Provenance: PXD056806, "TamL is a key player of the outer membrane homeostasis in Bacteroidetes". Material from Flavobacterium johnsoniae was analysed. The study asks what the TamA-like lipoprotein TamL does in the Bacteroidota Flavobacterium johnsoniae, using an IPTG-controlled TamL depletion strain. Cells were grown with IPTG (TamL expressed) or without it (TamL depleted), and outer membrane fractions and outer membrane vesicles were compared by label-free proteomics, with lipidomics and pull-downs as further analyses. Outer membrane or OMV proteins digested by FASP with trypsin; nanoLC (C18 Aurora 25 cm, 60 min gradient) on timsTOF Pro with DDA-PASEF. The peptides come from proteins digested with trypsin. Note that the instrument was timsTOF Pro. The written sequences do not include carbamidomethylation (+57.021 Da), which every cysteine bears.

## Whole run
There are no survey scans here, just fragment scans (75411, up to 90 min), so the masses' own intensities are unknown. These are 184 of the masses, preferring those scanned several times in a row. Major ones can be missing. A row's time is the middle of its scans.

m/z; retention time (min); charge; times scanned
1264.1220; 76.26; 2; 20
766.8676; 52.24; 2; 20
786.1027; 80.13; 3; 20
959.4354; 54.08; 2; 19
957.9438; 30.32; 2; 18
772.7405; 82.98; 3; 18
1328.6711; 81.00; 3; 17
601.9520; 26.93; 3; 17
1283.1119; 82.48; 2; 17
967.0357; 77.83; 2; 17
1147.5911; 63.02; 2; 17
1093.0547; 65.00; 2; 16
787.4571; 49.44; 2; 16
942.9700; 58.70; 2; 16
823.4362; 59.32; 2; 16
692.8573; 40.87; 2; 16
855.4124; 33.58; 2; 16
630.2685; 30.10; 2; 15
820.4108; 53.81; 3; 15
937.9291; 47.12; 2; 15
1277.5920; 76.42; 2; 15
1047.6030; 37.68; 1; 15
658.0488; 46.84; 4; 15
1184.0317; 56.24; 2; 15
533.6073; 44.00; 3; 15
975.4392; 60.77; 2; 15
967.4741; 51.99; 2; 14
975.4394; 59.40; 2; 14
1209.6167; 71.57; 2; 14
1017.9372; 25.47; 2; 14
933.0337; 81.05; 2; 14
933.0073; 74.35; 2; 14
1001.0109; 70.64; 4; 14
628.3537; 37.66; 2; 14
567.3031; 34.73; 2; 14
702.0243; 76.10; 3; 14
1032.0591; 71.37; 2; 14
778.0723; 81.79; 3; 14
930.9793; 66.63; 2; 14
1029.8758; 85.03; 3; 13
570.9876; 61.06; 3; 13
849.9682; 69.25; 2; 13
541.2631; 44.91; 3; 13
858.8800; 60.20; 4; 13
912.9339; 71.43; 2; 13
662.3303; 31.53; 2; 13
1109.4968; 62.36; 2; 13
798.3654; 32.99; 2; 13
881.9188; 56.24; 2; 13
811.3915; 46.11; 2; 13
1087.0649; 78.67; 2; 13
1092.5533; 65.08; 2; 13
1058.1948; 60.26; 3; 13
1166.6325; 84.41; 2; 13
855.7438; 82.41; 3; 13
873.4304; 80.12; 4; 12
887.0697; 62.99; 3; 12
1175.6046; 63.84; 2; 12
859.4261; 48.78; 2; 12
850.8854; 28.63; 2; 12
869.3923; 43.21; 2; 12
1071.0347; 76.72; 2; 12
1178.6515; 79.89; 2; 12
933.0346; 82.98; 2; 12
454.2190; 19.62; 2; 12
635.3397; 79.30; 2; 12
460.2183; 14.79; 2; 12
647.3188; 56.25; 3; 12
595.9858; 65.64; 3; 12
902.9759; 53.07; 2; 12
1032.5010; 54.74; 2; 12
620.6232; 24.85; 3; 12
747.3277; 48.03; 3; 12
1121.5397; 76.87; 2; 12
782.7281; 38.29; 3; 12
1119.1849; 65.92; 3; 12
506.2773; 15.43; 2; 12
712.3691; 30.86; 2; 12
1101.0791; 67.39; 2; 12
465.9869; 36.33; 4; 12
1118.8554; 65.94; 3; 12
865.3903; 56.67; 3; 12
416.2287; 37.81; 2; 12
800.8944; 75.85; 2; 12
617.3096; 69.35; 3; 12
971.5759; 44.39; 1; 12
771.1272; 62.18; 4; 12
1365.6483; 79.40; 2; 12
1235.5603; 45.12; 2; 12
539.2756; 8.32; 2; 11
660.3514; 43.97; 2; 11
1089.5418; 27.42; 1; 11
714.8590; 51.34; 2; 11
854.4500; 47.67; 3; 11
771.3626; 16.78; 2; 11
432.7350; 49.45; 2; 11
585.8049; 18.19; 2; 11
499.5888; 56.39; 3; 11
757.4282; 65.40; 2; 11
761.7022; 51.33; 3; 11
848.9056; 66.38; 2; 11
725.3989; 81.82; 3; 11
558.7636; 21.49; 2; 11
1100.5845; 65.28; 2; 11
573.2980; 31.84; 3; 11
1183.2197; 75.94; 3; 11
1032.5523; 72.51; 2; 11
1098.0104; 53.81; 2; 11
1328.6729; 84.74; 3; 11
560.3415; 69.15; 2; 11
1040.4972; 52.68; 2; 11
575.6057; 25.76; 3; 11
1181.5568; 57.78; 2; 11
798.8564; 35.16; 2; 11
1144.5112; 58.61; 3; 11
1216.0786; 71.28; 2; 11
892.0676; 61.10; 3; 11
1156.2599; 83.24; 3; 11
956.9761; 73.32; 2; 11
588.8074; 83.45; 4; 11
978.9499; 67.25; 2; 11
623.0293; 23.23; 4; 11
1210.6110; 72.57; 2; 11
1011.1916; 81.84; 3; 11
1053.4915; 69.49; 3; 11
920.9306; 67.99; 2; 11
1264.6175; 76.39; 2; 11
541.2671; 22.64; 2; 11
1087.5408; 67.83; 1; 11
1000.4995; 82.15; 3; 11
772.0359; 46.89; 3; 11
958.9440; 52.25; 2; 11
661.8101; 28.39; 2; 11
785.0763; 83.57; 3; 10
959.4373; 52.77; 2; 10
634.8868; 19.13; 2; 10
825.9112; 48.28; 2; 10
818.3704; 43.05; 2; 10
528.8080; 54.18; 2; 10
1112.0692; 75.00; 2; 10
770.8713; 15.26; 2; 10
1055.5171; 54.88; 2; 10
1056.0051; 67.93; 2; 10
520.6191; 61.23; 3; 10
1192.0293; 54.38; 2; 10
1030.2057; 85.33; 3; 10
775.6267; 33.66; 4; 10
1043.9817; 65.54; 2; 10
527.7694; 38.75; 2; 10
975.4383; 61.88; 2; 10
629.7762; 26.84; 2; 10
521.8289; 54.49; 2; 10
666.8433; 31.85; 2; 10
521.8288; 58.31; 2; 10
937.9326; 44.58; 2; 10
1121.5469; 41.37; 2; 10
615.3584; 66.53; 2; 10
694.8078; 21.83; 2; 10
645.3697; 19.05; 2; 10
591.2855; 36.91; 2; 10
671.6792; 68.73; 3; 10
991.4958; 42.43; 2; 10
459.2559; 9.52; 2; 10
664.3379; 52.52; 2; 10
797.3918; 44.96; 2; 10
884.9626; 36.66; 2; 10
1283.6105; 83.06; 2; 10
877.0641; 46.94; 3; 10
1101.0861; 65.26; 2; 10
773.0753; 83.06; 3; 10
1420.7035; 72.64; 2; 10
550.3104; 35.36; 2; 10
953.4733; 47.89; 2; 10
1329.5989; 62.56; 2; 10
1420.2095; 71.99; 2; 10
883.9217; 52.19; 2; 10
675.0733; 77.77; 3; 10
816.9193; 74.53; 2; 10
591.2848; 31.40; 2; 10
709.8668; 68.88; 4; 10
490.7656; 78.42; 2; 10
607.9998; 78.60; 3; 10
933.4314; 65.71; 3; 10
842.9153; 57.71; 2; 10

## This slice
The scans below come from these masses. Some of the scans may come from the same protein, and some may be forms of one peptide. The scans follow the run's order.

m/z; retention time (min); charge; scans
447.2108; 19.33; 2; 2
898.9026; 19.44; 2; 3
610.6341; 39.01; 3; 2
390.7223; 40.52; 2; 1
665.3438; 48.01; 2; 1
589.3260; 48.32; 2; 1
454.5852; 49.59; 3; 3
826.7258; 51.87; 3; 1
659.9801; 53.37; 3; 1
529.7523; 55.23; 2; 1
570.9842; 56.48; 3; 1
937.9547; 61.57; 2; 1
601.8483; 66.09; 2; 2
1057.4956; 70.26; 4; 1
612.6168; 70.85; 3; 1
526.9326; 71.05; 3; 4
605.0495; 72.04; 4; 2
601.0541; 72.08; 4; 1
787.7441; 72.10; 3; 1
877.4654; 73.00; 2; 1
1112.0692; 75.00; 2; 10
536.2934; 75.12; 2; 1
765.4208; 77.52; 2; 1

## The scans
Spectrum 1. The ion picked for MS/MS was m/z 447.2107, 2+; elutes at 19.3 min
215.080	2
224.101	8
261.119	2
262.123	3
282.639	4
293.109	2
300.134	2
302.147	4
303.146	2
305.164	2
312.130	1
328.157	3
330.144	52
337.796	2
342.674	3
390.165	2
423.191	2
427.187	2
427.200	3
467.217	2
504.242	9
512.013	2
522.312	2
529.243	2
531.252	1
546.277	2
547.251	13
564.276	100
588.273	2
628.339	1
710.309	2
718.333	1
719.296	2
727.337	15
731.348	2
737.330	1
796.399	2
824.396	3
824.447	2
Fragment ions:
- y4+, 564.276
- b3+, 330.144
- y4-NH3+, 547.251
- a3+, 302.147
- y4++, 282.639
- b4+, 427.200
- y6+, 824.396
- y3+, 467.217
- b6+, 719.296
- internal EY, 293.109
- y4-H2O+, 546.277
- b3-H2O+, 312.130
Putative peptide: S(-18.01)LM(+15.99)PEYR
Certainty: 50%
Source protein: Glycosyl transferase family 1 (BKM63_02470, A0A1J7BWS0), if the peptide is right

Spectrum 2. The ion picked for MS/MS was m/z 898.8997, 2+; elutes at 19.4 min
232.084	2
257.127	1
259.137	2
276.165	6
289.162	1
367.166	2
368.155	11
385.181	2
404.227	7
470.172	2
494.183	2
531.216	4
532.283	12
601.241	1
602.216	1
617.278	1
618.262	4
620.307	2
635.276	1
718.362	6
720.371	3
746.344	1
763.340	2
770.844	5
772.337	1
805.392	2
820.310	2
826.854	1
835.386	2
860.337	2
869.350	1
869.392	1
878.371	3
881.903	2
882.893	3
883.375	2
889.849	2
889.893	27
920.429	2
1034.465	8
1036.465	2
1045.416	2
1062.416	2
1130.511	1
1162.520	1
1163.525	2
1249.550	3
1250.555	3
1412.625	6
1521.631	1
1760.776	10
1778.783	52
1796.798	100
Fragment ions:
- precursor+, 1796.798
- precursor-H2O++, 889.893
- y4+, 532.283
- b3-NH3+, 368.155
- y8+, 1034.465
- y3+, 404.227
- y11+, 1412.625
- y5+, 718.362
- y2+, 276.165
- y12++, 770.844
- b4-NH3+, 531.216
- b5-NH3+, 618.262
- y10+ isotope, 1250.555
- y10+, 1249.550
- b7+, 878.371
- b7-H2O+, 860.337
- b6+, 763.340
- y6+, 805.392
- y2-NH3+, 259.137
- b9-NH3+, 1062.416
- y9+ isotope, 1163.525
- b3-H2O+, 367.166
- b3+, 385.181
- b5-H2O+, 617.278
- b5+, 635.276
- y9+, 1162.520
- b12+, 1521.631
- b2+, 257.127
Putative peptide: QQQYSQDNSWQQTR
Certainty: 99%
Source protein: DUF4834 domain-containing protein (SAMN05444388_105169, A0A1M7BNP5)

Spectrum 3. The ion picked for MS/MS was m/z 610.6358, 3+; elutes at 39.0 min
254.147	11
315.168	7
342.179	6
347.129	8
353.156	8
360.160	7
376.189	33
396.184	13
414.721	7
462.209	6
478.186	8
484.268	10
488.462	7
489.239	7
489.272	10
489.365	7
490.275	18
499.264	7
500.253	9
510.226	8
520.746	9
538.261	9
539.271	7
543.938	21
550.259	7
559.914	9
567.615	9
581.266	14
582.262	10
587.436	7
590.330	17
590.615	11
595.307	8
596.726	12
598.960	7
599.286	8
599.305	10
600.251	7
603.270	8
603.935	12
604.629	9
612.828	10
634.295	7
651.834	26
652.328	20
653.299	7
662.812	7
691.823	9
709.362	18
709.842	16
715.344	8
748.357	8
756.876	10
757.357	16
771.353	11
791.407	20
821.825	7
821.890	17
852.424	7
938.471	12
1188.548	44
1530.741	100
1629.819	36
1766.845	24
Fragment ions:
- y13+, 1530.741
- y14+, 1629.819
- y3+, 376.189
- y11++, 651.834
- y7+, 791.407
- y5+, 590.330
- y13-NH3++, 757.357
- b4-H2O+, 396.184
- y8+, 938.471
- y13-H2O++, 756.876
- y4+, 489.272
- y9++, 538.261
- precursor-H2O+++, 604.629
- b5-H2O+, 510.226
- internal ISN, 315.168
- b12-NH3++, 662.812
- internal NNL, 342.179
Putative peptide: EAVNNLNHFSNTISNR
Certainty: 99%
Source protein: PD-(D/E)XK endonuclease-like domain-containing protein (Fjoh_0696, A5FM38)

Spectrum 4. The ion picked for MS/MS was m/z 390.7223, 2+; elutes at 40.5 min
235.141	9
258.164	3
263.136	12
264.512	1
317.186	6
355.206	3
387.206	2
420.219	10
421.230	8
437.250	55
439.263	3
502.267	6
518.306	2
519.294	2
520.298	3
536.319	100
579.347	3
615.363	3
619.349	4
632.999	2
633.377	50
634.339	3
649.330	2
Fragment ions:
- y6+, 633.377
- b4+, 420.219
- b5-NH3+, 502.267
- y6++, 317.186
- b2-H2O+, 258.164
- y6-H2O+, 615.363
- b5+, 519.294
Putative peptide: FKGSVSR
Certainty: 90%
Source protein: Leucine Rich Repeat (SAMN05444388_10131, A0A1M5FPR9)

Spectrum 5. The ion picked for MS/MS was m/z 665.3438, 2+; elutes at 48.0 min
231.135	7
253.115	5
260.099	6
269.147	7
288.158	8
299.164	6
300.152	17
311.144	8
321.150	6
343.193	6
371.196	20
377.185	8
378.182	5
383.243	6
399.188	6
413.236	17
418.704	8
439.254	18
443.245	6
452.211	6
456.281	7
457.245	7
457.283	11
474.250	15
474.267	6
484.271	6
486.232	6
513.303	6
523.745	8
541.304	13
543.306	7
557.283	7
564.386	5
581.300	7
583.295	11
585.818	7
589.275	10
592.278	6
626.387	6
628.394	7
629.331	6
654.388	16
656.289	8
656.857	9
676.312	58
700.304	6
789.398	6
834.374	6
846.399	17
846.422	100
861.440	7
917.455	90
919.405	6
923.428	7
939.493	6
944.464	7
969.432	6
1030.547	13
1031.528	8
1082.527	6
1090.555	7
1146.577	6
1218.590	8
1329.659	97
Fragment ions:
- y8+, 846.422
- y9+, 917.455
- y6+, 676.312
- b3+, 300.152
- b4+, 413.236
- b7+, 654.388
- y4+, 474.250
- y10+, 1030.547
- b6+, 541.304
- y5+, 589.275
- y2-NH3+, 231.135
- a5+, 456.281
- b5+, 484.271
- a6+, 513.303
- b11+, 1082.527
- y7+, 789.398
- a7+, 626.387
Putative peptide: LGELAGISDPETK
Certainty: 99%
Source protein: GMP synthase [glutamine-hydrolyzing] (guaA, A5FHB4)

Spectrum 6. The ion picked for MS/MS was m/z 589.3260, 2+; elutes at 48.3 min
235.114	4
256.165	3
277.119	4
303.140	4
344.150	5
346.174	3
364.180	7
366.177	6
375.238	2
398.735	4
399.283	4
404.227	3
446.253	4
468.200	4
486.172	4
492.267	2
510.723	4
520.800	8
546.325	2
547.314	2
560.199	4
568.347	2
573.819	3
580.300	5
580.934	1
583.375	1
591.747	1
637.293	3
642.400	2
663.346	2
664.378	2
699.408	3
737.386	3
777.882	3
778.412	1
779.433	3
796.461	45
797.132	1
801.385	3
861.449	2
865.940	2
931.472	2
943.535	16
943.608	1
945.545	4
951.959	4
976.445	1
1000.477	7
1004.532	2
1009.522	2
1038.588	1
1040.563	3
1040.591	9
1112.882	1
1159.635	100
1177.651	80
Fragment ions:
- precursor+, 1177.651
- y8+, 796.461
- y9+, 943.535
- y10+, 1040.591
- y10++, 520.800
- b3-H2O+, 364.180
- b2+, 235.114
- y8++, 398.735
- y7+, 699.408
- y8-NH3+, 779.433
- y6+, 642.400
- y3+, 375.238
Putative peptide: HPFPGPGLSIR
Certainty: 99%
Source protein: GMP synthase [glutamine-hydrolyzing] (guaA, A5FHB4)

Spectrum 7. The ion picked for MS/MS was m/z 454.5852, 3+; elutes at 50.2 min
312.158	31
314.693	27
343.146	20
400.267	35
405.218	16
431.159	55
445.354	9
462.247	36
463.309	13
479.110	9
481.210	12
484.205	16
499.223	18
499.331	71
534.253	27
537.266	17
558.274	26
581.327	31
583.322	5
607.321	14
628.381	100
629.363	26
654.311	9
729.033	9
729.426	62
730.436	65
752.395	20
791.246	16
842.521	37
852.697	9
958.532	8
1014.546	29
Fragment ions:
- y5+, 628.381
- y4+, 499.331
- y6+, 729.426
- y7+, 842.521
- y3+, 400.267
- y10++, 581.327
- y9+, 1014.546
- y5++, 314.693
- b4+, 405.218
Putative peptide: VTFGDITEVPKR
Certainty: 99%
Source protein: RagB/SusD domain protein (Fjoh_0404, A5FMX2)

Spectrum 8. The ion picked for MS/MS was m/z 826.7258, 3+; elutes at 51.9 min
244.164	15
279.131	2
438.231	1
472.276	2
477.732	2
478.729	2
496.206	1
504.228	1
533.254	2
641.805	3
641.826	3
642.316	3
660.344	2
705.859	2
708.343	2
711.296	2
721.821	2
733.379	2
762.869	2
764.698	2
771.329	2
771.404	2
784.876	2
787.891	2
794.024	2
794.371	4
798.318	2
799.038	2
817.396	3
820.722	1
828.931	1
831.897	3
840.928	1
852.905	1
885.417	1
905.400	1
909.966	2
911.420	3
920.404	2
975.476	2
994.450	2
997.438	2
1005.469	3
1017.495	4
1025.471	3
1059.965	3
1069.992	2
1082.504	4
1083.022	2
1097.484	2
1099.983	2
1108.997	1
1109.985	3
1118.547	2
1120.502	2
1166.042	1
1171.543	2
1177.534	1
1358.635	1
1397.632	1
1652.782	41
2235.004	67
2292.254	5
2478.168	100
Fragment ions:
- precursor+, 2478.168
- b20+, 2235.004
- y2+, 244.164
- y9+, 1082.504
- y18++, 1017.495
- y7+, 817.396
- b8+, 911.420
- y11++, 641.826
- y20+++, 764.698
- b14++, 762.869
- y4+, 472.276
- y8++, 477.732
- y9-NH3++, 533.254
- b7+, 798.318
- y15++, 840.928
- precursor-H2O+++, 820.722
- b20-H2O++, 1108.997
- y12+, 1397.632
Putative peptide: VSEESEHIGLDLSQHDETLDPK
Certainty: 90%
Source protein: Ammonium transporter (SAMN05444388_101608, A0A1M5GXH6)

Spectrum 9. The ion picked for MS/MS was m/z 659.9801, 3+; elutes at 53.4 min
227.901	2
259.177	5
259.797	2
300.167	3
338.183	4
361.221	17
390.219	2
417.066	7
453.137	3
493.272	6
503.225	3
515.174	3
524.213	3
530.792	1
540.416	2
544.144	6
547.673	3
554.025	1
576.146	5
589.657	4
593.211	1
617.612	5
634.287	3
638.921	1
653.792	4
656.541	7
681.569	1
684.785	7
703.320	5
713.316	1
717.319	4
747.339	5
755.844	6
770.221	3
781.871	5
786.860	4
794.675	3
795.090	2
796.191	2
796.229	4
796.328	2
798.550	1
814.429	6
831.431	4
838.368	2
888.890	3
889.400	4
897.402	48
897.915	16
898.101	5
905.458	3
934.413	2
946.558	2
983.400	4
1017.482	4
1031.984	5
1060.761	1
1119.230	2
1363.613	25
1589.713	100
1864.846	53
Fragment ions: none made
Putative peptide: no peptide assigned

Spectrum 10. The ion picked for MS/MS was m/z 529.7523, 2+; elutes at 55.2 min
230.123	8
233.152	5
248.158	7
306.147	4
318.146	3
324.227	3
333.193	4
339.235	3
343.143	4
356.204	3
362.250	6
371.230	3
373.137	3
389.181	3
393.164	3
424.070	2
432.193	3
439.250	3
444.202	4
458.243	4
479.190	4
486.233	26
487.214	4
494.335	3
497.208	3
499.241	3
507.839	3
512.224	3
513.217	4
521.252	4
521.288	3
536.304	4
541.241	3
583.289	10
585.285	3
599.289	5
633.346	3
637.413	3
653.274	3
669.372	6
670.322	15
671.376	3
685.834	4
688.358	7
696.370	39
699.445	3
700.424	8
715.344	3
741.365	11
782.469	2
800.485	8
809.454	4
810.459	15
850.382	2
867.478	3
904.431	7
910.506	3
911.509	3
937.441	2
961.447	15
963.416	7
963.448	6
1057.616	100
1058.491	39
Fragment ions:
- y9+, 961.447
- y6+, 670.322
- y7+, 741.365
- y8+, 904.431
- y5+, 599.289
- y8-NH3++, 444.202
- b4+, 389.181
- b3+, 318.146
Putative peptide: PGYAAYASMK
Certainty: 85%
Source protein: Short-chain dehydrogenase/reductase SDR (Fjoh_4280, A5FBX9)

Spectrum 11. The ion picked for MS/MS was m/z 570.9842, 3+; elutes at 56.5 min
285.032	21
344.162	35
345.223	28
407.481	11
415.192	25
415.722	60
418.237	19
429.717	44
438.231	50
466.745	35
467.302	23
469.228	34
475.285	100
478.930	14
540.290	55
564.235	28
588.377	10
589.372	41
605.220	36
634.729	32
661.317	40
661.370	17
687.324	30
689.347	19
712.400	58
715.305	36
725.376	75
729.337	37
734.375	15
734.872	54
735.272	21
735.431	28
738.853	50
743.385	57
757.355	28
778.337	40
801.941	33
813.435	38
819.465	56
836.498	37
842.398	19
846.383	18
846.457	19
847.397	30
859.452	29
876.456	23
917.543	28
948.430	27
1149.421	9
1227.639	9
Fragment ions:
- y4+, 475.285
- b6+, 712.400
- y7-NH3+, 819.465
- b7++, 438.231
- b7-NH3++, 429.717
- y7+, 836.498
- y6+, 735.431
- y12-NH3++, 734.375
- y5+, 588.377
- y10+, 1227.639
Putative peptide: IIKENNYTFITLNK
Certainty: 90%
Source protein: PD-(D/E)XK endonuclease-like domain-containing protein (Fjoh_0696, A5FM38)

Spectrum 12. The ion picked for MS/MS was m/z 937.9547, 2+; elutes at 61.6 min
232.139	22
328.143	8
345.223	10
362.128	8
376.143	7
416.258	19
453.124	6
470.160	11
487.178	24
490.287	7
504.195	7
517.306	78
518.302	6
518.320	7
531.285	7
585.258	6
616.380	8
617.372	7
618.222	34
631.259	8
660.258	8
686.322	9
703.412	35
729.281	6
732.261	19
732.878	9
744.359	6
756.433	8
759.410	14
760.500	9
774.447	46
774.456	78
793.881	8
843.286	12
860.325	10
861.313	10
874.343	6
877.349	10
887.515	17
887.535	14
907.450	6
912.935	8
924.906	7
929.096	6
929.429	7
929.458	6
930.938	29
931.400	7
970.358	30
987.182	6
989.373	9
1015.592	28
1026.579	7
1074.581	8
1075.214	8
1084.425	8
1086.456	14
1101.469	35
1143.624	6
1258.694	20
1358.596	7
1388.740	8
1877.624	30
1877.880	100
Fragment ions:
- y5+, 517.306
- y8+, 774.447
- y7+, 703.412
- b9+, 1101.469
- b5+, 618.222
- b8-H2O+, 970.358
- y10+, 1015.592
- b4+, 487.178
- y2+, 232.139
- b6+, 732.261
- y4+, 416.258
- y9+, 887.535
- b7-NH3+, 843.286
- b4-NH3+, 470.160
- b7+, 860.325
- y3+, 345.223
- y13+, 1388.740
- b9-NH3+, 1084.425
- y6+, 616.380
- y8-H2O+, 756.433
- b12+, 1358.596
- precursor-NH3++, 929.429
Putative peptide: DNEQMNQQIASVTALGR
Certainty: 99%
Source protein: Short-chain dehydrogenase/reductase SDR (Fjoh_4280, A5FBX9)

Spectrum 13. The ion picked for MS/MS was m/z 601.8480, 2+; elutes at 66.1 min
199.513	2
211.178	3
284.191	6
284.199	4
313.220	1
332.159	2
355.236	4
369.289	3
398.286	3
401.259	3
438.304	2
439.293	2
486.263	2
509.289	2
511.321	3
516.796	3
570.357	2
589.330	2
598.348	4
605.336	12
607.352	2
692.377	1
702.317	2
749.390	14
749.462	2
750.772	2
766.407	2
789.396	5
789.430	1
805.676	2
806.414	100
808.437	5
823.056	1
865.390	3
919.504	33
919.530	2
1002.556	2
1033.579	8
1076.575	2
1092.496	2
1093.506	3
Fragment ions:
- y8+, 806.414
- y9+, 919.504
- y7+, 749.390
- y5+, 605.336
- y8-NH3+, 789.396
- b3+, 284.199
- b7+, 598.348
- y10++, 516.796
- b6+, 511.321
- a7+, 570.357
- internal SPF, 332.159
- y6+, 692.377
Putative peptide: AVILGGSPFSVR
Certainty: 99%
Source protein: GMP synthase [glutamine-hydrolyzing] (guaA, A5FHB4)

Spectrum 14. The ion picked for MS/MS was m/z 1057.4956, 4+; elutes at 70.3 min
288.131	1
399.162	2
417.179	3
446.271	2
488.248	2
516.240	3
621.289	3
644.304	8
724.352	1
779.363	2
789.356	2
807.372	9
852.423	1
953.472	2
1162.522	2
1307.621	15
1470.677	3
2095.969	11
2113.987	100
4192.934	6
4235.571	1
Fragment ions:
- b19+, 2113.987
- b19-H2O+, 2095.969
Putative peptide: GSMILDICTKYLGDQDATMSILDISMM(+15.99)TGFSPDVEDLK
Certainty: 15%
Runners-up: GSMILDICTKYLGDQDATMSILDISM(+15.99)MTGFSPDVEDLK (15%); GSMILDICTKYLGDQDATM(+15.99)SILDISMMTGFSPDVEDLK (15%); GSM(+15.99)ILDICTKYLGDQDATMSILDISMMTGFSPDVEDLK (10%)
Source protein: Complement C3 (C3, Q2UVX4, Bos taurus), a common contaminant, if the peptide is right

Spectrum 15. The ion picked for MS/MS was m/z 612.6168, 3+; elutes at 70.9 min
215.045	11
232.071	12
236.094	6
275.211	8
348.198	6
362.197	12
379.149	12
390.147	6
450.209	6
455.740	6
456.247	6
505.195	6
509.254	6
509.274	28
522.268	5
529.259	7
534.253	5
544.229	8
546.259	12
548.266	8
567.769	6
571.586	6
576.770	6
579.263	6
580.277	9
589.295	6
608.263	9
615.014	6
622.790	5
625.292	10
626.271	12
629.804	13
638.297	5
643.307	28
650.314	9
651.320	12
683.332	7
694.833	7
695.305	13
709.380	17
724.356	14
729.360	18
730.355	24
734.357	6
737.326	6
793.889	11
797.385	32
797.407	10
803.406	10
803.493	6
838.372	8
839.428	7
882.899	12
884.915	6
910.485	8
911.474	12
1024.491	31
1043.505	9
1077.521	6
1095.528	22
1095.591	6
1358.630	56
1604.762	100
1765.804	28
Fragment ions:
- y13+, 1604.762
- y11+, 1358.630
- y6+, 797.385
- y8-NH3+, 1024.491
- y12++, 729.360
- y14++, 882.899
- b2+, 232.071
- b3+, 379.149
- y13-H2O++, 793.889
- y5+, 650.314
- y2+, 275.211
- y7+, 910.485
- b5+, 579.263
- y9-H2O++, 576.770
- y7++, 455.740
Putative peptide: ACFVTSEMLFEMDKK
Certainty: 99%
Source protein: Coenzyme F390 synthetase-like protein (Fjoh_1040, A5FL48)

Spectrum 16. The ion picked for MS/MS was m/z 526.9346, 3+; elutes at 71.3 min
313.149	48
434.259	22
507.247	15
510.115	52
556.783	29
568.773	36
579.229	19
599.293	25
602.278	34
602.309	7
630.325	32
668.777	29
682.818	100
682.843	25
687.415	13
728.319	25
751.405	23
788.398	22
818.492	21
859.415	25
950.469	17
Fragment ions: none made
Putative peptide: no confident match

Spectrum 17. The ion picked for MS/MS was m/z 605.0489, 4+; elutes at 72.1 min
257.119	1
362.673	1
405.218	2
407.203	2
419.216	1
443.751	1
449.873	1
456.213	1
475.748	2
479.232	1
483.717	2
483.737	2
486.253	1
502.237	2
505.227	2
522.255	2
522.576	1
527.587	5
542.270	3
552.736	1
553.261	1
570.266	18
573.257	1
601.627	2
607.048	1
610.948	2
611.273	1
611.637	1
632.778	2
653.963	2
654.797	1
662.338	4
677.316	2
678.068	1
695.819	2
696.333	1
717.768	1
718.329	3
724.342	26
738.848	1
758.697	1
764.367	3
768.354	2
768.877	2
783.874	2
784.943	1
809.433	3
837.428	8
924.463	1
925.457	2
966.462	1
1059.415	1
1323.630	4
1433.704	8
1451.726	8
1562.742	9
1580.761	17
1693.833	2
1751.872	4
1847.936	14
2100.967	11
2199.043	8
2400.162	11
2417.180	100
Fragment ions:
- precursor+, 2417.180
- b6+, 724.342
- b4+, 570.266
- y15+, 1580.761
- y18+, 1847.936
- b19+, 2100.967
- y15-H2O+, 1562.742
- b7+, 837.428
- y14+, 1451.726
- y14-H2O+, 1433.704
- y13++, 662.338
- a4+, 542.270
- a7+, 809.433
- b3+, 407.203
- y16+, 1693.833
- b8++, 483.737
- b13-NH3++, 738.848
- y9+, 924.463
- b6++, 362.673
- b7++, 419.216
- b8+, 966.462
Putative peptide: RYSYPGIEQTLNAANLEAAVAK with a calcium ion in place of two protons (+37.947 Da) (unlocalised)
Certainty: 40%
Source protein: RagB/SusD domain protein (Fjoh_0404, A5FMX2), if the peptide is right

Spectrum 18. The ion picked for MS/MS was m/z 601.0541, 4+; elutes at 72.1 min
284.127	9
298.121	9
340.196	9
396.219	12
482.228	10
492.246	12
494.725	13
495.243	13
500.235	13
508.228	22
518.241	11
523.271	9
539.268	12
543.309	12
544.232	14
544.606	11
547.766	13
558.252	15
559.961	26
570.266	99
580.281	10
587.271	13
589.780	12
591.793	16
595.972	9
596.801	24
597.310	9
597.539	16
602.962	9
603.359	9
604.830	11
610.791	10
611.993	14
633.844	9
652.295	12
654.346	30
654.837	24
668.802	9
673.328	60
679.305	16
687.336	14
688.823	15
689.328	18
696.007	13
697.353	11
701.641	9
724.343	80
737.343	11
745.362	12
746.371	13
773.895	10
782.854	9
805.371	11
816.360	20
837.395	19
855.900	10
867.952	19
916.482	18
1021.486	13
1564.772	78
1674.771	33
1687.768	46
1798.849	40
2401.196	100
Fragment ions: none made
Putative peptide: unassigned

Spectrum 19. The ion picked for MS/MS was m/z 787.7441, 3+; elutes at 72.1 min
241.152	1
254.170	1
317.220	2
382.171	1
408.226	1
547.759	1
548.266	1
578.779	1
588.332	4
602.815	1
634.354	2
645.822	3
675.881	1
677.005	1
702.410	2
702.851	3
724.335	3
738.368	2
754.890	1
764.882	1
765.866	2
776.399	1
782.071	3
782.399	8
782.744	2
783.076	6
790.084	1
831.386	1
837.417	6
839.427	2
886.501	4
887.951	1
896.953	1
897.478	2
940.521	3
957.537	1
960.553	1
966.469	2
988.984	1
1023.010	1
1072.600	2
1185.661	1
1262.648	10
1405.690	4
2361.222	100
Fragment ions:
- precursor+, 2361.222
- b7+, 837.417
- y9+, 886.501
- y6+, 588.332
- precursor-NH3+++, 782.071
- y10-NH3+, 940.521
- b12++, 702.851
- b6+, 724.335
- b11++, 645.822
- y3+, 317.220
- b13++, 738.368
- b8+, 966.469
- y13++, 634.354
- b19++, 1023.010
- b14-H2O++, 764.882
- y10+, 957.537
Putative peptide: RYSYPGIEQT(-18.01)LNAANLEAAVAK
Certainty: 40%
Source protein: RagB/SusD domain protein (Fjoh_0404, A5FMX2), if the peptide is right

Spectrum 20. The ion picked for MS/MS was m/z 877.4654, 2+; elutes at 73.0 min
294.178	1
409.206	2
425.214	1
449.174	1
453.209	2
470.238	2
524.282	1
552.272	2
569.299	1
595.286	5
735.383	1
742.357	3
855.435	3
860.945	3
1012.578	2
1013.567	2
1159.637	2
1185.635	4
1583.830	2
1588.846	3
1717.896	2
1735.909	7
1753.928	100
Fragment ions:
- precursor+, 1753.928
- y4+, 595.286
- y9+, 1185.635
- y5+, 742.357
- b14+, 1588.846
- y6+, 855.435
- b5+, 470.238
- y3+, 409.206
- y13+, 1583.830
- b5-NH3+, 453.209
- b6-NH3+, 552.272
- b11+, 1159.637
- b10+, 1012.578
- y2+, 294.178
- b6+, 569.299
- y12++, 735.383
Putative peptide: LGNNAVTTKLFWDKF
Certainty: 99%
Source protein: RagB/SusD domain protein (Fjoh_0404, A5FMX2)

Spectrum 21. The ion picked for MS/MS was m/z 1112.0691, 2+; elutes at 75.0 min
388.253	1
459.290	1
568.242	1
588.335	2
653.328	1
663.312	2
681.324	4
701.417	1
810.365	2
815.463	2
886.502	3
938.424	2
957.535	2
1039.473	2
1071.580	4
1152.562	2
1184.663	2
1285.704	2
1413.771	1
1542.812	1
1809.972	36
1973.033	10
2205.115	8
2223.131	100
Fragment ions:
- precursor+, 2223.131
- y18+, 1809.972
- y19+, 1973.033
- b6+, 681.324
- y11+, 1071.580
- y9+, 886.502
- b7+, 810.365
- b10+, 1152.562
- y8+, 815.463
- y10+, 957.535
- y6+, 588.335
- y13+, 1285.704
- b8+, 938.424
- b6-H2O+, 663.312
- b9+, 1039.473
- y12+, 1184.663
- b5+, 568.242
- y5+, 459.290
- y15+, 1542.812
- a6+, 653.328
- y14+, 1413.771
- y7+, 701.417
- y4+, 388.253
Putative peptide: YSYPGIEQTLNAANLEAAVAK
Certainty: 99%
Source protein: RagB/SusD domain protein (Fjoh_0404, A5FMX2)

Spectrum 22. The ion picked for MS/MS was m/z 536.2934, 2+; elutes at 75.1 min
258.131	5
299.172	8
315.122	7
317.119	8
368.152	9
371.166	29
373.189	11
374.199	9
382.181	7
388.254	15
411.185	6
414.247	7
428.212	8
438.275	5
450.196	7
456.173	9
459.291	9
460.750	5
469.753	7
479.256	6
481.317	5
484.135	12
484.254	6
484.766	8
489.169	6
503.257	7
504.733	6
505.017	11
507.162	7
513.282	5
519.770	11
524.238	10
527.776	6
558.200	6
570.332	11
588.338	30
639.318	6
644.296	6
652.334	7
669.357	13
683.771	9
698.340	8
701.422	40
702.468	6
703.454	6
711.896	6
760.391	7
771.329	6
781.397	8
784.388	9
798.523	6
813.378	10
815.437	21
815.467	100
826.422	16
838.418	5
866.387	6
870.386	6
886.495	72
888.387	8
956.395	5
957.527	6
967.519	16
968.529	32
Compared with scan 21, the neutral mass is about 1151.55 Da lighter. The peaks in common include that scan's y4+, y5+, y6+, y7+, y8+, y9+ and y10+.
Fragment ions:
- y8+, 815.467
- y9+, 886.495
- y7+, 701.422
- y6+, 588.338
- b4+, 371.166
- y4+, 388.254
- y6-H2O+, 570.332
- y5+, 459.291
- internal ANLE, 428.212
- internal ANL, 299.172
- b5+, 484.254
- precursor-NH3++, 527.776
- y10+, 957.527
Putative peptide: NAANLEAAVAK
Certainty: 99%
Source protein: RagB/SusD domain protein (Fjoh_0404, A5FMX2)

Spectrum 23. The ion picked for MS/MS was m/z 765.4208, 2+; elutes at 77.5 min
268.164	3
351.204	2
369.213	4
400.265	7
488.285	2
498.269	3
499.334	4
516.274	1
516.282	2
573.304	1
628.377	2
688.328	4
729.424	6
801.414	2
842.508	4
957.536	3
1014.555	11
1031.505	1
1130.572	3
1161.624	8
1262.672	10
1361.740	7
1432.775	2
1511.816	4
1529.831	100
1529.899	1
Against scan 7, the neutral mass is about 168.09 Da heavier. Recurring here: scan 7's y3+, y4+, y5+, y6+, y7+ and y9+. Moved by the same mass: scan 7's b4+ to 573.304 (b6+ here).
Fragment ions:
- precursor+, 1529.831
- y9+, 1014.555
- y11+, 1262.672
- y10+, 1161.624
- y3+, 400.265
- y12+, 1361.740
- y6+, 729.424
- y7+, 842.508
- y4+, 499.334
- b7+, 688.328
- b4+, 369.213
- y8+, 957.536
- b5-H2O+, 498.269
- b11+, 1130.572
- b3+, 268.164
- y13+, 1432.775
- y5+, 628.377
- b5+, 516.282
- b4-H2O+, 351.204
- a5+, 488.285
- b8+, 801.414
- b10+, 1031.505
- b6+, 573.304
Putative peptide: PAVTFGDITEVPKR
Certainty: 99%
Source protein: RagB/SusD domain protein (Fjoh_0404, A5FMX2)

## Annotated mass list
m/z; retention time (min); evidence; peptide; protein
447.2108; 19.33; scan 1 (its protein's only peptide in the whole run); S(-18.01)LM(+15.99)PEYR (uncertain); Glycosyl transferase family 1 (A0A1J7BWS0), if the peptide is right (rests on one peptide)
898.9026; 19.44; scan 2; QQQYSQDNSWQQTR; DUF4834 domain-containing protein (A0A1M7BNP5)
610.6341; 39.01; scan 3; EAVNNLNHFSNTISNR; PD-(D/E)XK endonuclease-like domain-containing protein (A5FM38)
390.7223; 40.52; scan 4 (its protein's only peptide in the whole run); FKGSVSR; Leucine Rich Repeat (A0A1M5FPR9) (rests on one peptide)
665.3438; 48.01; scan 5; LGELAGISDPETK; guaA
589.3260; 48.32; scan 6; HPFPGPGLSIR; guaA
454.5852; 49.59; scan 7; VTFGDITEVPKR; RagB/SusD domain protein (A5FMX2)
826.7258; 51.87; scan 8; VSEESEHIGLDLSQHDETLDPK; Ammonium transporter (A0A1M5GXH6)
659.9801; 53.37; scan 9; not assigned; -
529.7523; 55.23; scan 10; PGYAAYASMK; Short-chain dehydrogenase/reductase SDR (A5FBX9)
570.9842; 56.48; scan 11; IIKENNYTFITLNK; PD-(D/E)XK endonuclease-like domain-containing protein (A5FM38)
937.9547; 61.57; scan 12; DNEQMNQQIASVTALGR; Short-chain dehydrogenase/reductase SDR (A5FBX9)
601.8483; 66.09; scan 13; AVILGGSPFSVR; guaA
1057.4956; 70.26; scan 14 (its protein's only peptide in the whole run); GSMILDICTKYLGDQDATMSILDISMM(+15.99)TGFSPDVEDLK (only a guess); C3 of Bos taurus, a contaminant, if the peptide is right (rests on one peptide)
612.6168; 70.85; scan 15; ACFVTSEMLFEMDKK; Coenzyme F390 synthetase-like protein (A5FL48)
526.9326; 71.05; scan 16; not assigned; -
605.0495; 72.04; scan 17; RYSYPGIEQTLNAANLEAAVAK with a calcium ion in place of two protons (+37.947 Da); the site is not settled (only a guess); RagB/SusD domain protein (A5FMX2), if the peptide is right
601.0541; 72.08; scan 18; not assigned; -
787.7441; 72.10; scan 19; RYSYPGIEQT(-18.01)LNAANLEAAVAK (only a guess); RagB/SusD domain protein (A5FMX2), if the peptide is right
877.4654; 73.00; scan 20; LGNNAVTTKLFWDKF; RagB/SusD domain protein (A5FMX2)
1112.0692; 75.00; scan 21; YSYPGIEQTLNAANLEAAVAK; RagB/SusD domain protein (A5FMX2)
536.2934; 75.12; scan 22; NAANLEAAVAK; RagB/SusD domain protein (A5FMX2)
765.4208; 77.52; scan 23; PAVTFGDITEVPKR; RagB/SusD domain protein (A5FMX2)

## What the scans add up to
- Scans 3 and 11: 2 peptides of PD-(D/E)XK endonuclease-like domain-containing protein (Fjoh_0696, A5FM38). These scans cover residues 182-197 and 394-407 of its 919 residues.
- Scans 5, 6 and 13: 3 peptides of GMP synthase [glutamine-hydrolyzing] (guaA, A5FHB4). These scans cover residues 46-57, 280-292 and 385-395 of its 509 residues.
- Scans 7, 20, 21, 22 and 23: 5 peptides of RagB/SusD domain protein (Fjoh_0404, A5FMX2). These scans cover residues 439-488 of its 488 residues. Scans 17 and 19 may belong here too.
- Scans 10 and 12: 2 peptides of Short-chain dehydrogenase/reductase SDR (Fjoh_4280, A5FBX9). These scans cover residues 154-163 and 203-219 of its 254 residues.